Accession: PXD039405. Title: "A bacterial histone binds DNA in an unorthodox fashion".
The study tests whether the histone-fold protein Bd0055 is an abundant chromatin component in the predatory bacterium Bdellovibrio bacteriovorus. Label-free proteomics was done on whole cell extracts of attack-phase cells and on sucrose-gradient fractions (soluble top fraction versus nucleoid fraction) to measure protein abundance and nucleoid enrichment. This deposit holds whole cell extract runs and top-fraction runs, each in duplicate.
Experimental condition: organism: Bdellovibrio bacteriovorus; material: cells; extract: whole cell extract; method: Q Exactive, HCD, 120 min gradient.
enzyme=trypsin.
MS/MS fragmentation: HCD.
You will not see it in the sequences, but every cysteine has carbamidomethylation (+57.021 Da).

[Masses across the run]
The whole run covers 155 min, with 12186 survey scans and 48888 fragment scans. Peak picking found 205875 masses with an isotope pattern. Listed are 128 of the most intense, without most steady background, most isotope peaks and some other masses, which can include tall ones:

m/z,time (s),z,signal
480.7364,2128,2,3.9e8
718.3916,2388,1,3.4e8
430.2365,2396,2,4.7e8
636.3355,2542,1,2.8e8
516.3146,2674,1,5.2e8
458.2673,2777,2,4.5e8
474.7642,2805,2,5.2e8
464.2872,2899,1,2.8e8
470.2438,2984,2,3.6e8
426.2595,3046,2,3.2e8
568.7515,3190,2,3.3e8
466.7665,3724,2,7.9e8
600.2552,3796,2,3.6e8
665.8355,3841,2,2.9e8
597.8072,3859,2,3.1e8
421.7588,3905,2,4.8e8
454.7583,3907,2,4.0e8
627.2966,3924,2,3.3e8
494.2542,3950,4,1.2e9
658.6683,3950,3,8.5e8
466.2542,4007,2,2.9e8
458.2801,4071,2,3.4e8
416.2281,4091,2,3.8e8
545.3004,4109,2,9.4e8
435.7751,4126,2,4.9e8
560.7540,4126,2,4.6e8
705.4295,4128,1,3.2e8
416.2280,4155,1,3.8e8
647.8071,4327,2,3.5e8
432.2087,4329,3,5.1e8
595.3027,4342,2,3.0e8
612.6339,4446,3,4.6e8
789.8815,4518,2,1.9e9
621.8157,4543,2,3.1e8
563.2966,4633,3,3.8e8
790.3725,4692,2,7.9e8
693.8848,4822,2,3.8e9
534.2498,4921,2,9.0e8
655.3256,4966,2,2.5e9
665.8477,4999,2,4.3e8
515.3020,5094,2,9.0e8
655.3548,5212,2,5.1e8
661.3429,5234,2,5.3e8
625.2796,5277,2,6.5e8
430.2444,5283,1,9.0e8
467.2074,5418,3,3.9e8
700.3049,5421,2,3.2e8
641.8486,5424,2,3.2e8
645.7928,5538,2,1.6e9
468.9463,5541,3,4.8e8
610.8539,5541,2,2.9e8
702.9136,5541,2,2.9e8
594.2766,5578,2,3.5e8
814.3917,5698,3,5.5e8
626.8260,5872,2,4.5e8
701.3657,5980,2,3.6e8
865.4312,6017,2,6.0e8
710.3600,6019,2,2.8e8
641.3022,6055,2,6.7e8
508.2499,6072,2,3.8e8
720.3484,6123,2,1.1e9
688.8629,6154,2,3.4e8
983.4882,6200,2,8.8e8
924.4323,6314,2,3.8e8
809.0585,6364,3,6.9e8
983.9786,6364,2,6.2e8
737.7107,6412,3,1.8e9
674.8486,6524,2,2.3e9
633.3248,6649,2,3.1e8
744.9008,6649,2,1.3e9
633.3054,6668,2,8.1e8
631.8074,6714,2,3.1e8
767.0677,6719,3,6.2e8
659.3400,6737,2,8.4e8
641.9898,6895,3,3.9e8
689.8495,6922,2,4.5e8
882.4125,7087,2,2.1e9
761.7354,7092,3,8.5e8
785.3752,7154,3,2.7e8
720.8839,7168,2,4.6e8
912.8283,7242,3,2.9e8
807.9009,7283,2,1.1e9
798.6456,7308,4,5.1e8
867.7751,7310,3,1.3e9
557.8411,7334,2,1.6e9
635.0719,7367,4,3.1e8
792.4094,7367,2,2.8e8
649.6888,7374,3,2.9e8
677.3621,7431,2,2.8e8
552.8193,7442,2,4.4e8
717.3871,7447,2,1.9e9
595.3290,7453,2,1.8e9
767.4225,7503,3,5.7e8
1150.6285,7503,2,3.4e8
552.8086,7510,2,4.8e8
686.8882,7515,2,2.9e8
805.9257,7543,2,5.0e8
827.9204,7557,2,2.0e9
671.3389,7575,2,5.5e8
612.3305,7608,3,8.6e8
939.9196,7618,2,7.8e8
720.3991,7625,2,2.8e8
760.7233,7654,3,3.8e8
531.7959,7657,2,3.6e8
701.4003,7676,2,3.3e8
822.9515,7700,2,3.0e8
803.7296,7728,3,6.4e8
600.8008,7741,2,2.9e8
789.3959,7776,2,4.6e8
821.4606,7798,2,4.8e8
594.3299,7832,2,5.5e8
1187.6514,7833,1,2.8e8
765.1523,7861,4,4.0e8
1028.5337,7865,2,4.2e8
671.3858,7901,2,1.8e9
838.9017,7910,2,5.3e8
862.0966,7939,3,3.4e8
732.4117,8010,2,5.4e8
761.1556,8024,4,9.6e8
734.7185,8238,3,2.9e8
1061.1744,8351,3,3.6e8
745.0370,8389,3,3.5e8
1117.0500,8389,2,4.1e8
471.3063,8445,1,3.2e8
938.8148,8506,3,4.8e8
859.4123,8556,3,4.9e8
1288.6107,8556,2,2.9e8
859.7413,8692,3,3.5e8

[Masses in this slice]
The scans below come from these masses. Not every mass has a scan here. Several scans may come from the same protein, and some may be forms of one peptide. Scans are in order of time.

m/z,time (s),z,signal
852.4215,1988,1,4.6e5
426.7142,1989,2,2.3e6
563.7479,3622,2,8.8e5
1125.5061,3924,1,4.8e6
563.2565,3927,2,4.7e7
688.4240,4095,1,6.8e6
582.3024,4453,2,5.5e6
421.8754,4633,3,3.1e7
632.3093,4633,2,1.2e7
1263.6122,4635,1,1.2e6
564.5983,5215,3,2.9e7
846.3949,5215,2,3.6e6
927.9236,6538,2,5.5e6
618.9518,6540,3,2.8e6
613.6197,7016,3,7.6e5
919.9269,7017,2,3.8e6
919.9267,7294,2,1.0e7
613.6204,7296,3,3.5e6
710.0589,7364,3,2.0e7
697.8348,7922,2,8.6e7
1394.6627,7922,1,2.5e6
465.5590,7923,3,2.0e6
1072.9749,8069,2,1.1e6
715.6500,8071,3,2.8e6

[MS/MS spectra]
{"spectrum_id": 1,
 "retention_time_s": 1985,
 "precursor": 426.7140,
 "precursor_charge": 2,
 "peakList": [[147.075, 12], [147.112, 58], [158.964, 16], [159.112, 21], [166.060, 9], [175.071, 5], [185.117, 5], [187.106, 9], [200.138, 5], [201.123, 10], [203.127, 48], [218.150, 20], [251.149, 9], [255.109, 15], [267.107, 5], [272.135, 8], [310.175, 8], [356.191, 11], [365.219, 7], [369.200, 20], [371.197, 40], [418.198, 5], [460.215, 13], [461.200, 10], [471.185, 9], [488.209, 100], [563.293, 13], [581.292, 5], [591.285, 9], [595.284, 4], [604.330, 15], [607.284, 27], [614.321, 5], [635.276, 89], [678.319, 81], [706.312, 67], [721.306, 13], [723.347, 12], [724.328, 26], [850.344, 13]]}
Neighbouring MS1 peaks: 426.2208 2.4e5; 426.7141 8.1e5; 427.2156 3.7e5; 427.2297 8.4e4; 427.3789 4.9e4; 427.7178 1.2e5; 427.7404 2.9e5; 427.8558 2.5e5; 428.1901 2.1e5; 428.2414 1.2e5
ID: DRSEFAK, high, 99%
Fragment ions:
y1 147.11
y2 218.15
y3 365.22
y5 581.29
y6++ 369.20
b2 272.14
b4 488.21
b5 635.28
b6 706.31
y2-H2O 200.14
y2-NH3 201.12
b2-NH3 255.11
b4-NH3 471.19
a4 460.22
a5 607.28
a6 678.32
prec-NH3++ 418.20

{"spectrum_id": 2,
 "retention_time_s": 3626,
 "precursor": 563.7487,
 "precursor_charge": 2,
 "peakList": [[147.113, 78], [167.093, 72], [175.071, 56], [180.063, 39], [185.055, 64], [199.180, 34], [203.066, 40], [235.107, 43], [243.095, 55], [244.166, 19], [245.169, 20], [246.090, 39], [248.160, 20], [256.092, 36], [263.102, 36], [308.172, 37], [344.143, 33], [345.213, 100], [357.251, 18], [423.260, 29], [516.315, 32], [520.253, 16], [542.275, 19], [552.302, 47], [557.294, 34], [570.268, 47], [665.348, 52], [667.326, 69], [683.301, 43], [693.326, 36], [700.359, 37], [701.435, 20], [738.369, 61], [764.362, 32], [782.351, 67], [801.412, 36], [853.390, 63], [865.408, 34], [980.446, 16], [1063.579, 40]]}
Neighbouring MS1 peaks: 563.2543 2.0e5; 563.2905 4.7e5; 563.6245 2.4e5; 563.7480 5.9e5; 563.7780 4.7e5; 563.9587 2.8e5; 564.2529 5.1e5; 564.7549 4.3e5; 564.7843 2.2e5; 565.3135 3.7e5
ID: DSADAN[Deamidated]EYLK, high, 99%
Fragment ions:
y1 147.11
y3 423.26
y4 552.30
y5 667.33
y6 738.37
y7 853.39
b2 203.07
b2-H2O 185.06
b3-H2O 256.09
a2 175.07

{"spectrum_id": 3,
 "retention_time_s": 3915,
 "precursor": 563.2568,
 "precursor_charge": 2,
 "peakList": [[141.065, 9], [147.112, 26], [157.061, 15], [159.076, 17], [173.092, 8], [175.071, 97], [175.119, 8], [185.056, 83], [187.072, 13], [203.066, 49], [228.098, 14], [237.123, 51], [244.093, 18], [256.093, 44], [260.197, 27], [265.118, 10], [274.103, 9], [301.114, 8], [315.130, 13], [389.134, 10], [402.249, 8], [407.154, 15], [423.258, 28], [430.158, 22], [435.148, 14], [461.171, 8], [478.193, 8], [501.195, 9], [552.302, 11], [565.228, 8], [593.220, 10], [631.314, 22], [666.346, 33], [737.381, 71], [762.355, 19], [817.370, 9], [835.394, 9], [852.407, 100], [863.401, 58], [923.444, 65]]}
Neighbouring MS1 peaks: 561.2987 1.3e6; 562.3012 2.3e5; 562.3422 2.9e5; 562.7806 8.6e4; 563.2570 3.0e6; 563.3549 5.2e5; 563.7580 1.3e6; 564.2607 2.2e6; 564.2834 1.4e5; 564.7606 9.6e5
Compared with scan 2, the neutral mass is about 0.98 Da lighter. Recurring here: that scan's b2, y1, y3 and y4. Shifted by that mass: scan 2's y5 to 666.35, y6 to 737.38, y7 to 852.41.
ID: DSADANEYLK, high, 99%
Fragment ions:
y1 147.11
y2 260.20
y3 423.26
y4 552.30
y5 666.35
y6 737.38
y7 852.41
y8 923.44
b2 203.07
b3 274.10
b2-H2O 185.06
b3-H2O 256.09
a2 175.07
internal-SA-H2O 141.07
internal-SA 159.08
internal-AD 187.07
internal-NE 244.09
internal-DAN 301.11
internal-ANE 315.13
internal-NEY 407.15
internal-DANE 430.16
internal-ANEY 478.19

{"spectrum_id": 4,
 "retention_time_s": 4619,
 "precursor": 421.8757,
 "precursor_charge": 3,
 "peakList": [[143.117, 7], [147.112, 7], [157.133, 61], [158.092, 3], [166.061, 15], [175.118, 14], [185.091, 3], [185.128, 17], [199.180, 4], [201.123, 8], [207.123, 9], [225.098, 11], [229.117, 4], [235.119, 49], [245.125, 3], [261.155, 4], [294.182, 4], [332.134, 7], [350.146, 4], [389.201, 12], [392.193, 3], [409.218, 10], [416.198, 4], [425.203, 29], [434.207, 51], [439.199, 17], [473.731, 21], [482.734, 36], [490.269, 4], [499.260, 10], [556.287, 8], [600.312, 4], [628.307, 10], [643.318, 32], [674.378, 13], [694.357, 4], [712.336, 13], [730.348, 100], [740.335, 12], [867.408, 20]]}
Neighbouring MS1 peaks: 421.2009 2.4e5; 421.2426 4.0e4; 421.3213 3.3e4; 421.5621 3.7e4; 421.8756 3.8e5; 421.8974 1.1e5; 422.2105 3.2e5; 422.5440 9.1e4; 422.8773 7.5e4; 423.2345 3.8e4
ID: ALDPHSSFFSR, high, 99%
Fragment ions:
y1 175.12
y3 409.22
y4 556.29
y5 643.32
y6 730.35
y7 867.41
y7++ 434.21
y8++ 482.73
b2 185.13
y1-NH3 158.09
y2-NH3 245.13
y3-NH3 392.19
y6-H2O 712.34
y7-H2O++ 425.20
y8-H2O++ 473.73
a2 157.13
prec-NH3+++ 416.20
internal-LD-CO 201.12
internal-PH-CO 207.12
internal-HS 225.10
internal-LD 229.12
internal-PH 235.12
internal-DPH 350.15

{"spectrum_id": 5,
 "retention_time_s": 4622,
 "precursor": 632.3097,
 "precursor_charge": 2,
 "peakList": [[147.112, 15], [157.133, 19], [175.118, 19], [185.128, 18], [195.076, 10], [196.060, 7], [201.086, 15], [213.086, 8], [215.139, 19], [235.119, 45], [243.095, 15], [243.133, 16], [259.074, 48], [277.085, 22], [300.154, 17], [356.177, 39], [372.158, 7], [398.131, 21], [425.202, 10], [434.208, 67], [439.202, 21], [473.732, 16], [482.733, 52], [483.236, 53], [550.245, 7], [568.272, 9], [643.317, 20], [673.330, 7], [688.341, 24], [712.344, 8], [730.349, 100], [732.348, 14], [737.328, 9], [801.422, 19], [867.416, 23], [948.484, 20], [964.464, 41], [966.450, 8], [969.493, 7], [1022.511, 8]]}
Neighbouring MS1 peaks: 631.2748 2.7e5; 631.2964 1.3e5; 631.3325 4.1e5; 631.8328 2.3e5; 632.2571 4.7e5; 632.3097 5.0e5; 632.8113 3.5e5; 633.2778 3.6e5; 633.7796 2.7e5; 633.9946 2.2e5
Same neutral mass as scan 4, at another charge and at about the same time. The peaks in common include that scan's b2, y1, y5, y6, y7, y7++ and y8++.
ID: ALDPHSSFFSR, high, 99%
Fragment ions:
y1 175.12
y5 643.32
y6 730.35
y7 867.42
y7++ 434.21
y8 964.46
y8++ 482.73
b2 185.13
b3 300.15
y6-H2O 712.34
y7-H2O++ 425.20
y8-H2O++ 473.73
a2 157.13
internal-DP 213.09
internal-PH 235.12
y8++ M+1 483.24

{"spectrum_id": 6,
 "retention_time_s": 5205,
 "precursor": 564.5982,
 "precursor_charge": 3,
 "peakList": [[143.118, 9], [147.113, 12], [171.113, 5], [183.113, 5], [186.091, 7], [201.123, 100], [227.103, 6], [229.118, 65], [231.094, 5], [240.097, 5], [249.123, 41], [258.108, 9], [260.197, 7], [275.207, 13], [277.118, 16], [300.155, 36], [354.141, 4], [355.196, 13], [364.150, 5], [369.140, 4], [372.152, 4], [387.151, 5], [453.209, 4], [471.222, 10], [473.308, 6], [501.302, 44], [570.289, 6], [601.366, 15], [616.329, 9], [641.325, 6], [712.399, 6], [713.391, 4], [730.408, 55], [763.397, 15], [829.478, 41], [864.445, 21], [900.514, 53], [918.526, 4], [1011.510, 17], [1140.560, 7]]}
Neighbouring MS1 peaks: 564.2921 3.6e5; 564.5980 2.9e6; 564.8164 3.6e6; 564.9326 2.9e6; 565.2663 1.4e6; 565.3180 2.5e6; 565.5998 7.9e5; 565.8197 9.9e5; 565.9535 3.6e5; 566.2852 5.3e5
ID: FESSTEFTFDPEKK, high, 99%
Fragment ions:
y1 147.11
y2 275.21
y4 501.30
y5 616.33
y6 763.40
y7 864.45
y8 1011.51
y9 1140.56
b2 277.12
b3 364.15
y5-NH3++ 300.16
a2 249.12
internal-PEK 355.20
Probably mixed in: DLAVEQNVIK, 2+, precursor 564.82. Ions: b2 229.12, y2 260.20, y4 473.31, y5 601.37, y6 730.41, y7 829.48, y8 900.51

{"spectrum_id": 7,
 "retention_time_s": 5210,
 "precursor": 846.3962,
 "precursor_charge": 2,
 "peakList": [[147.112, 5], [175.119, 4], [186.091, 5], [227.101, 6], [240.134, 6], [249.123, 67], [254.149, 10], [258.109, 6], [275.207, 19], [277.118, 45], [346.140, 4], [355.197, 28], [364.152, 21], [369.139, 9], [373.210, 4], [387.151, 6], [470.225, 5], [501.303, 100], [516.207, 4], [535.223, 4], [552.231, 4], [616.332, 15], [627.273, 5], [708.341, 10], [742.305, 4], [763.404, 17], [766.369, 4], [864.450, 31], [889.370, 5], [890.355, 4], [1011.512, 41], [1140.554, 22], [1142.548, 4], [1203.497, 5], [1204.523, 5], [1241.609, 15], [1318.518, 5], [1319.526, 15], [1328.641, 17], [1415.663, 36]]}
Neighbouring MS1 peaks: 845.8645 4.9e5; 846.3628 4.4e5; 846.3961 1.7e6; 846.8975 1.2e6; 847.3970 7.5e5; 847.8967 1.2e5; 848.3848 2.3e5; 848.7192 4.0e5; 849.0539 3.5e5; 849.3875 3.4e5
Same neutral mass as scan 6, at another charge and at about the same time. Shared peaks include that scan's y1, y2, y4, y5, y6, y7, y8 and y9.
ID: FESSTEFTFDPEKK, high, 99%
Fragment ions:
y1 147.11
y2 275.21
y4 501.30
y5 616.33
y6 763.40
y7 864.45
y8 1011.51
y9 1140.55
y10 1241.61
y11 1328.64
y12 1415.66
y12++ 708.34
b2 277.12
b3 364.15
b5 552.23
b3-H2O 346.14
a2 249.12
internal-PE 227.10
internal-PEK 355.20
internal-DPEK 470.23

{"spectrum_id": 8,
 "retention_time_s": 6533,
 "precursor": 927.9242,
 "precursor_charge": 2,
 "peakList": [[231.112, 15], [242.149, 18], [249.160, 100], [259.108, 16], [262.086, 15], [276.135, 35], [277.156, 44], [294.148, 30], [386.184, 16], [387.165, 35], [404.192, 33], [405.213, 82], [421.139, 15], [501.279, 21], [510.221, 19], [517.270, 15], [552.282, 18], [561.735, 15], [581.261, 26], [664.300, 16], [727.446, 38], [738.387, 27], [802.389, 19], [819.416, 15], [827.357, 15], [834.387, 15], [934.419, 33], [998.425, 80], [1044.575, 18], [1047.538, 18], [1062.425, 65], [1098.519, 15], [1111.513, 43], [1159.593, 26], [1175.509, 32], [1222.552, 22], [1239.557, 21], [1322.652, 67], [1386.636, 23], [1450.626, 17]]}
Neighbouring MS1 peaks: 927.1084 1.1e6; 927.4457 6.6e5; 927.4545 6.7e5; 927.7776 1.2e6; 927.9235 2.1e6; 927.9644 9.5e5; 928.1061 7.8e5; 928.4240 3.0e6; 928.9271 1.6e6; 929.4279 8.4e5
ID: YIQFQIGNYM[Oxidation]ATDM[Oxidation]K, high, 99%
Fragment ions:
y2 294.15
y4 510.22
y5 581.26
y9 1062.43
y10 1175.51
y12 1450.63
b2 277.16
b3 405.21
b4 552.28
y6-CH4SO 664.30
y7-CH4SO 827.36
y9-CH4SO 998.43
y10-CH4SO 1111.51
y12-CH4SO 1386.64
a2 249.16
internal-QFQ 404.19

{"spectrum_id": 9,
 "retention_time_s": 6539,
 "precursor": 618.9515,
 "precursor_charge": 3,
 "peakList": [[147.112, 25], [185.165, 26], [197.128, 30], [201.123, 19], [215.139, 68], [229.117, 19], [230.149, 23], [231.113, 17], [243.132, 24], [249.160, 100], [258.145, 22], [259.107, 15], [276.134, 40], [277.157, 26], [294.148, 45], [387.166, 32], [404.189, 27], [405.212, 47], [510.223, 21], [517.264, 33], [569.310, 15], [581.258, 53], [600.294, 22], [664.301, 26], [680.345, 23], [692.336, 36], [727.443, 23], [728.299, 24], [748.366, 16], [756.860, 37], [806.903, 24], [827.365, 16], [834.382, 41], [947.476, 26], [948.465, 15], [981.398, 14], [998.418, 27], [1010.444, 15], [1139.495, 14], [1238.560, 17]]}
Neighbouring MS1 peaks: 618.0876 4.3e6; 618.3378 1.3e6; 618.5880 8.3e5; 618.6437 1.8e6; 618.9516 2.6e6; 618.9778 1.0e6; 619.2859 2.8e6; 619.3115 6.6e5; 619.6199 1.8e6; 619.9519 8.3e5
Same neutral mass as scan 8, in a different charge state and at about the same time. The peaks in common include scan 8's b2, b3, y2, y4 and y5.
ID: YIQFQIGNYM[Oxidation]ATDM[Oxidation]K, high, 99%
Fragment ions:
y1 147.11
y2 294.15
y4 510.22
y5 581.26
y6 728.30
b2 277.16
b3 405.21
b5 680.35
y2-CH4SO 230.15
y5-CH4SO 517.26
y6-CH4SO 664.30
y7-CH4SO 827.37
y9-CH4SO 998.42
a2 249.16
internal-QFQ 404.19

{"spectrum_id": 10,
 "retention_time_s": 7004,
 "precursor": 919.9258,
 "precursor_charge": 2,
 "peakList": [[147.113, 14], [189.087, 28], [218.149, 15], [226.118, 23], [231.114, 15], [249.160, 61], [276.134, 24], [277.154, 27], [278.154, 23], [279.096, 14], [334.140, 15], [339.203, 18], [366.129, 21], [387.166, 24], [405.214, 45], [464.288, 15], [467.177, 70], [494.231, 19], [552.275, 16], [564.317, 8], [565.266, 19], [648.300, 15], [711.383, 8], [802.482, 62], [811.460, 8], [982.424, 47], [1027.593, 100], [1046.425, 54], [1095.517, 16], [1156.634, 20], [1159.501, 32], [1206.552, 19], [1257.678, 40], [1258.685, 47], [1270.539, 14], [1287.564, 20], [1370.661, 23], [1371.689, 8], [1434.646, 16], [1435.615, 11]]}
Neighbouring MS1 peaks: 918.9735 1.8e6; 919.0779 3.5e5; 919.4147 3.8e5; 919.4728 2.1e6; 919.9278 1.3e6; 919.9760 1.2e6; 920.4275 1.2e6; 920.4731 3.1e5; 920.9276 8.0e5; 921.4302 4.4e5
Relative to scan 9, the neutral mass is about 16.00 Da lighter. The peaks in common include that scan's b2, b3 and y1. Moved by the same mass: scan 9's y2 to 278.15, y4 to 494.23, y5 to 565.27.
ID: YIQFQIGNYM[Oxidation]ATDMK, high, 99%
Fragment ions:
y1 147.11
y2 278.15
y4 494.23
y5 565.27
y9 1046.43
y10 1159.50
y11 1287.56
y12 1434.65
b2 277.15
b3 405.21
b4 552.28
y6-CH4SO 648.30
y9-CH4SO 982.42
y10-CH4SO 1095.52
y11-NH3 1270.54
a2 249.16
Probably mixed in: TSYDITEPQPQLFVAK, 2+, precursor 918.97. Ions: b2 189.09, y2 218.15, y4 464.29, b4 467.18, y7 802.48, y9 1027.59, y10 1156.63, y11 1257.68

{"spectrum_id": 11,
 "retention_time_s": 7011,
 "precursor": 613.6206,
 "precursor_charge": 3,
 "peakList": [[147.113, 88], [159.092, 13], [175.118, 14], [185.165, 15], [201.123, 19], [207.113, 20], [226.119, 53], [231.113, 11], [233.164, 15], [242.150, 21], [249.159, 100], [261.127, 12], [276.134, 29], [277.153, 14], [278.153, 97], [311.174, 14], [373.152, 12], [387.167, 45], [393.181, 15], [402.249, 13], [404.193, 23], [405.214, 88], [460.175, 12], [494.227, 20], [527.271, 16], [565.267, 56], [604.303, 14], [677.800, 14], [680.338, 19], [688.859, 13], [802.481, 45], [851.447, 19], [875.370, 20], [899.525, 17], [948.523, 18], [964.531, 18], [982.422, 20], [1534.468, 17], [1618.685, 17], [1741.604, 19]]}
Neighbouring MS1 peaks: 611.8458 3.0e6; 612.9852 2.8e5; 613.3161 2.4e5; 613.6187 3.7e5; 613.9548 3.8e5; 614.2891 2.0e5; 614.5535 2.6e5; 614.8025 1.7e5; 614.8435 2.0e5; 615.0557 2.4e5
Same neutral mass as scan 10, at another charge and at about the same time. Shared peaks include that scan's b2, b3, y1, y2, y4 and y5.
ID: YIQFQIGNYM[Oxidation]ATDMK, high, 99%
Fragment ions:
y1 147.11
y2 278.15
y3 393.18
y4 494.23
y5 565.27
y7 875.37
b2 277.15
b3 405.21
b5 680.34
y2-NH3 261.13
y9-CH4SO 982.42
a2 249.16
internal-IQ 242.15
internal-QF 276.13
internal-QFQ 404.19

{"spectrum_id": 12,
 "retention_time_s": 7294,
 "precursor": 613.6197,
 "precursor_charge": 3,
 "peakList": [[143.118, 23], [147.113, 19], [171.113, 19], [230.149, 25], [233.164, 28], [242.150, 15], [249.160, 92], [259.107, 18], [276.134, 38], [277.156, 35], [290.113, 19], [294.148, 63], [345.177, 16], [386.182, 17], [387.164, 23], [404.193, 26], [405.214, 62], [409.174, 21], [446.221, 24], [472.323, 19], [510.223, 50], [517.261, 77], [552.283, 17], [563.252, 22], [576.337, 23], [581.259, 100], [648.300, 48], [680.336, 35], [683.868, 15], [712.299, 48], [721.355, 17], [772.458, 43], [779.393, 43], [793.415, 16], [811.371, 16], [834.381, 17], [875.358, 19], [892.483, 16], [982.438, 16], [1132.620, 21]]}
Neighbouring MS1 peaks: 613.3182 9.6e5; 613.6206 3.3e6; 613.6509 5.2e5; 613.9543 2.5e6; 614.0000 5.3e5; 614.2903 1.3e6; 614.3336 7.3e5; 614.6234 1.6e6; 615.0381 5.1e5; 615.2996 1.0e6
The same neutral mass as scan 10, at another charge, but 5 min later. A modification may sit on another residue here, which would move the fragments between the two sites. Shared peaks include that scan's b2, b3, b4 and y1.
ID: YIQFQIGNYMATDM[Oxidation]K, high, 99%
Fragment ions:
y1 147.11
y2 294.15
y3 409.17
y4 510.22
y5 581.26
y6 712.30
y7 875.36
b2 277.16
b3 405.21
b4 552.28
b5 680.34
b6 793.42
y2-CH4SO 230.15
y3-CH4SO 345.18
y4-CH4SO 446.22
y5-CH4SO 517.26
y5-H2O 563.25
y6-CH4SO 648.30
a2 249.16
internal-IG-CO 143.12
internal-IG 171.11
internal-IQ 242.15
internal-QF 276.13
internal-QFQ 404.19

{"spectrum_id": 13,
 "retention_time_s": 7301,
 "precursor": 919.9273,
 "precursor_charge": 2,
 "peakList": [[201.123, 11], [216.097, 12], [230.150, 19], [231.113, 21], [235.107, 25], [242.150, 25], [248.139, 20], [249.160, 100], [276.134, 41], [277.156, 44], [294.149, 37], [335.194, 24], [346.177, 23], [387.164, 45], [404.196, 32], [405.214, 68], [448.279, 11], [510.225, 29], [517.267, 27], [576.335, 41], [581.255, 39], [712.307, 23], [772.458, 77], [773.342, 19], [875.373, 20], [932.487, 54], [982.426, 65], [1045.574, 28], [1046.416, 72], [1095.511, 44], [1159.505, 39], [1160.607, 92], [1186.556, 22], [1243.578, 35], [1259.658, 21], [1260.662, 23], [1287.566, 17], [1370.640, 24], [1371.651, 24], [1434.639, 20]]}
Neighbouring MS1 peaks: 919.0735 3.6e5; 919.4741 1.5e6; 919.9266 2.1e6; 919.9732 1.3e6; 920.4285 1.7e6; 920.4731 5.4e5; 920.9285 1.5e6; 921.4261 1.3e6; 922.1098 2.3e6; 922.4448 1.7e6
Same neutral mass as scan 11, at another charge, but 5 min later. A modification may sit on another residue here, which would move the fragments between the two sites. The peaks in common include that scan's b2, b3 and y7.
ID: YIQFQIGNYMATDM[Oxidation]K, high, 99%
Fragment ions:
y2 294.15
y4 510.23
y5 581.26
y6 712.31
y7 875.37
y9 1046.42
y10 1159.51
y11 1287.57
y12 1434.64
b2 277.16
b3 405.21
y2-CH4SO 230.15
y9-CH4SO 982.43
y10-CH4SO 1095.51
y12-CH4SO 1370.64
y13-NH3++ 773.34
a2 249.16
internal-QFQ 404.20
y12-CH4SO M+1 1371.65
Probably mixed in: YSLNTVDICPVGALTSK, 2+, precursor 919.47. Ions: y3 335.19, y4 448.28, y6 576.34, y8 772.46, y9 932.49, y10 1045.57, y11 1160.61

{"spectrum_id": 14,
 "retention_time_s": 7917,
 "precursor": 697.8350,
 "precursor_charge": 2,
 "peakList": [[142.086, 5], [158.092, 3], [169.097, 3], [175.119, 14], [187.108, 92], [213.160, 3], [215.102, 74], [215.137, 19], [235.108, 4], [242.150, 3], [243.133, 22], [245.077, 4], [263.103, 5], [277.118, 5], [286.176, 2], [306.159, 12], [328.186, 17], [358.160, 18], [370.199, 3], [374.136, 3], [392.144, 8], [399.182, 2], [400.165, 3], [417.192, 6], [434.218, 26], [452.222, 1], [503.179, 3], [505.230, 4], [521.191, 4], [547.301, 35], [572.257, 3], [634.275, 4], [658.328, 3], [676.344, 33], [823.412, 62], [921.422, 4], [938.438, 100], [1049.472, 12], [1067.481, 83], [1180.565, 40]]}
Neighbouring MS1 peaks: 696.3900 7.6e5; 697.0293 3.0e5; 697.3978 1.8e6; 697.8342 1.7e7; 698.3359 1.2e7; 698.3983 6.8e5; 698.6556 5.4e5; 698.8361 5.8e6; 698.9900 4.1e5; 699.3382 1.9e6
ID: DVLEDFEIQMR, high, 99%
Fragment ions:
y1 175.12
y2 306.16
y3 434.22
y4 547.30
y5 676.34
y6 823.41
y7 938.44
y8 1067.48
y9 1180.57
b2 215.10
b3 328.19
b5 572.26
y1-NH3 158.09
y3-NH3 417.19
y5-H2O 658.33
y8-H2O 1049.47
a2 187.11
internal-VL 213.16
internal-LE-CO 215.14
internal-DF-CO 235.11
internal-IQ 242.15
internal-LE 243.13
internal-ED 245.08
internal-DF 263.10
internal-FE 277.12
internal-LED 358.16
internal-EDF-H2O 374.14
internal-EDF 392.14
internal-LEDF 505.23
internal-EDFE 521.19

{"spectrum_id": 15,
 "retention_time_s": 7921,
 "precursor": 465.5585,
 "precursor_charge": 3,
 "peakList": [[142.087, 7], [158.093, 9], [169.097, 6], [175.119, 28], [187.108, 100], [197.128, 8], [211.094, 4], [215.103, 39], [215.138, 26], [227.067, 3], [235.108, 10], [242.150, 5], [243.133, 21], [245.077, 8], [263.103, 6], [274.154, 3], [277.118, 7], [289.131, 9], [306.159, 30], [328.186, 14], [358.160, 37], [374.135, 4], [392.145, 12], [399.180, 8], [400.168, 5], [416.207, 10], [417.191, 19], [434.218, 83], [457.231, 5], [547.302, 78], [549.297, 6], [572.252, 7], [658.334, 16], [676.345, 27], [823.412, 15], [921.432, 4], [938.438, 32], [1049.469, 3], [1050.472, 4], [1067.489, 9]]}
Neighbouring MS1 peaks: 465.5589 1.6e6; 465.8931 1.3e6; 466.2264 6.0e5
Same neutral mass as scan 14, in a different charge state and at about the same time. The peaks in common include that scan's y1, y2, y3, y4, y5, y6, y7 and y8.
ID: DVLEDFEIQMR, high, 99%
Fragment ions:
y1 175.12
y2 306.16
y3 434.22
y4 547.30
y4++ 274.15
y5 676.35
y6 823.41
y7 938.44
y8 1067.49
b2 215.10
b3 328.19
b4 457.23
b5 572.25
y1-NH3 158.09
y2-NH3 289.13
y3-H2O 416.21
y3-NH3 417.19
y5-H2O 658.33
y8-H2O 1049.47
a2 187.11
internal-LE-CO 215.14
internal-ED-H2O 227.07
internal-DF-CO 235.11
internal-IQ 242.15
internal-LE 243.13
internal-ED 245.08
internal-DF 263.10
internal-FE 277.12
internal-LED 358.16
internal-EDF-H2O 374.14
internal-EDF 392.15
y8-H2O M+1 1050.47

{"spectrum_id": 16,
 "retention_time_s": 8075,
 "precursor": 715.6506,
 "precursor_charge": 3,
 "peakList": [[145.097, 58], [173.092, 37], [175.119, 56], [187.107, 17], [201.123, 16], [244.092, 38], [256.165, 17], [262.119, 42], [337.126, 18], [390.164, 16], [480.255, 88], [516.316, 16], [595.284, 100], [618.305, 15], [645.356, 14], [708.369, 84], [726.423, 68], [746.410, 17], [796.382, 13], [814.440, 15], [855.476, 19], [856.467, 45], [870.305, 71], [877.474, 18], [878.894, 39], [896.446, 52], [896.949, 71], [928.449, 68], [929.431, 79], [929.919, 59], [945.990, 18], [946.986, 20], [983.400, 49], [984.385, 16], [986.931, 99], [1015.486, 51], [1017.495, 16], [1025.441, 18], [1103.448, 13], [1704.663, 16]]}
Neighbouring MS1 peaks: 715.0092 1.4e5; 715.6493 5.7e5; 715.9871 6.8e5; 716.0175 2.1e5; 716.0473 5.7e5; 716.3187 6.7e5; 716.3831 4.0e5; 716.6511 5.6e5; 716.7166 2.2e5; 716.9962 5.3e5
ID: TADTTQDDLFSGYLDSFAR and a sodium ion in place of a proton (+21.982 Da), position not fixed by the fragments, fairly high, 90%
Fragment ions:
y1 175.12
y4 480.26
y5 595.28
y6 708.37
y8 928.45
y9 1015.49
y15++ 878.89
y17++ 986.93
b2 173.09
b8 870.31
b9 983.40
a2 145.10

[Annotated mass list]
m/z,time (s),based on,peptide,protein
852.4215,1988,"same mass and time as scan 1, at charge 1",DRSEFAK,prc
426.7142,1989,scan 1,DRSEFAK,prc
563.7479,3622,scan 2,DSADAN[Deamidated]EYLK,prc
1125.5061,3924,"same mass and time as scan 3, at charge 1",DSADANEYLK,prc
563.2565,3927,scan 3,DSADANEYLK,prc
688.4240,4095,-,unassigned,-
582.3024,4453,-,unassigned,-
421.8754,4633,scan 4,ALDPHSSFFSR,prc
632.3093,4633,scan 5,ALDPHSSFFSR,prc
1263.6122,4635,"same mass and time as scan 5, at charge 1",ALDPHSSFFSR,prc
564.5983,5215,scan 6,FESSTEFTFDPEKK,prc
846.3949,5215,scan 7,FESSTEFTFDPEKK,prc
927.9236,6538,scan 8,YIQFQIGNYM[Oxidation]ATDM[Oxidation]K,prc
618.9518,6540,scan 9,YIQFQIGNYM[Oxidation]ATDM[Oxidation]K,prc
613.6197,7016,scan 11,YIQFQIGNYM[Oxidation]ATDMK,prc
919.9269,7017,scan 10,YIQFQIGNYM[Oxidation]ATDMK,prc
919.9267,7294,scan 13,YIQFQIGNYMATDM[Oxidation]K,prc
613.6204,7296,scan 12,YIQFQIGNYMATDM[Oxidation]K,prc
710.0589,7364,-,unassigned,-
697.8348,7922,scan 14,DVLEDFEIQMR,prc
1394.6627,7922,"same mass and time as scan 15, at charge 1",DVLEDFEIQMR,prc
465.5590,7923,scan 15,DVLEDFEIQMR,prc
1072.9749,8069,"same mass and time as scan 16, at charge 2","TADTTQDDLFSGYLDSFAR and a sodium ion in place of a proton (+21.982 Da), position not fixed by the fragments",prc
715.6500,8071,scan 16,"TADTTQDDLFSGYLDSFAR plus a sodium ion in place of a proton (+21.982 Da), site not determined",prc

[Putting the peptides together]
- Scans 1, 2, 3, 4, 5, 6, 7, 8, 9, 10, 11, 12, 13, 14, 15 and 16: 7 peptides of Tail-specific protease (prc, Q6MP94). These scans cover residues 116-122, 131-144, 149-158, 160-174 and 193-233 of its 673 residues.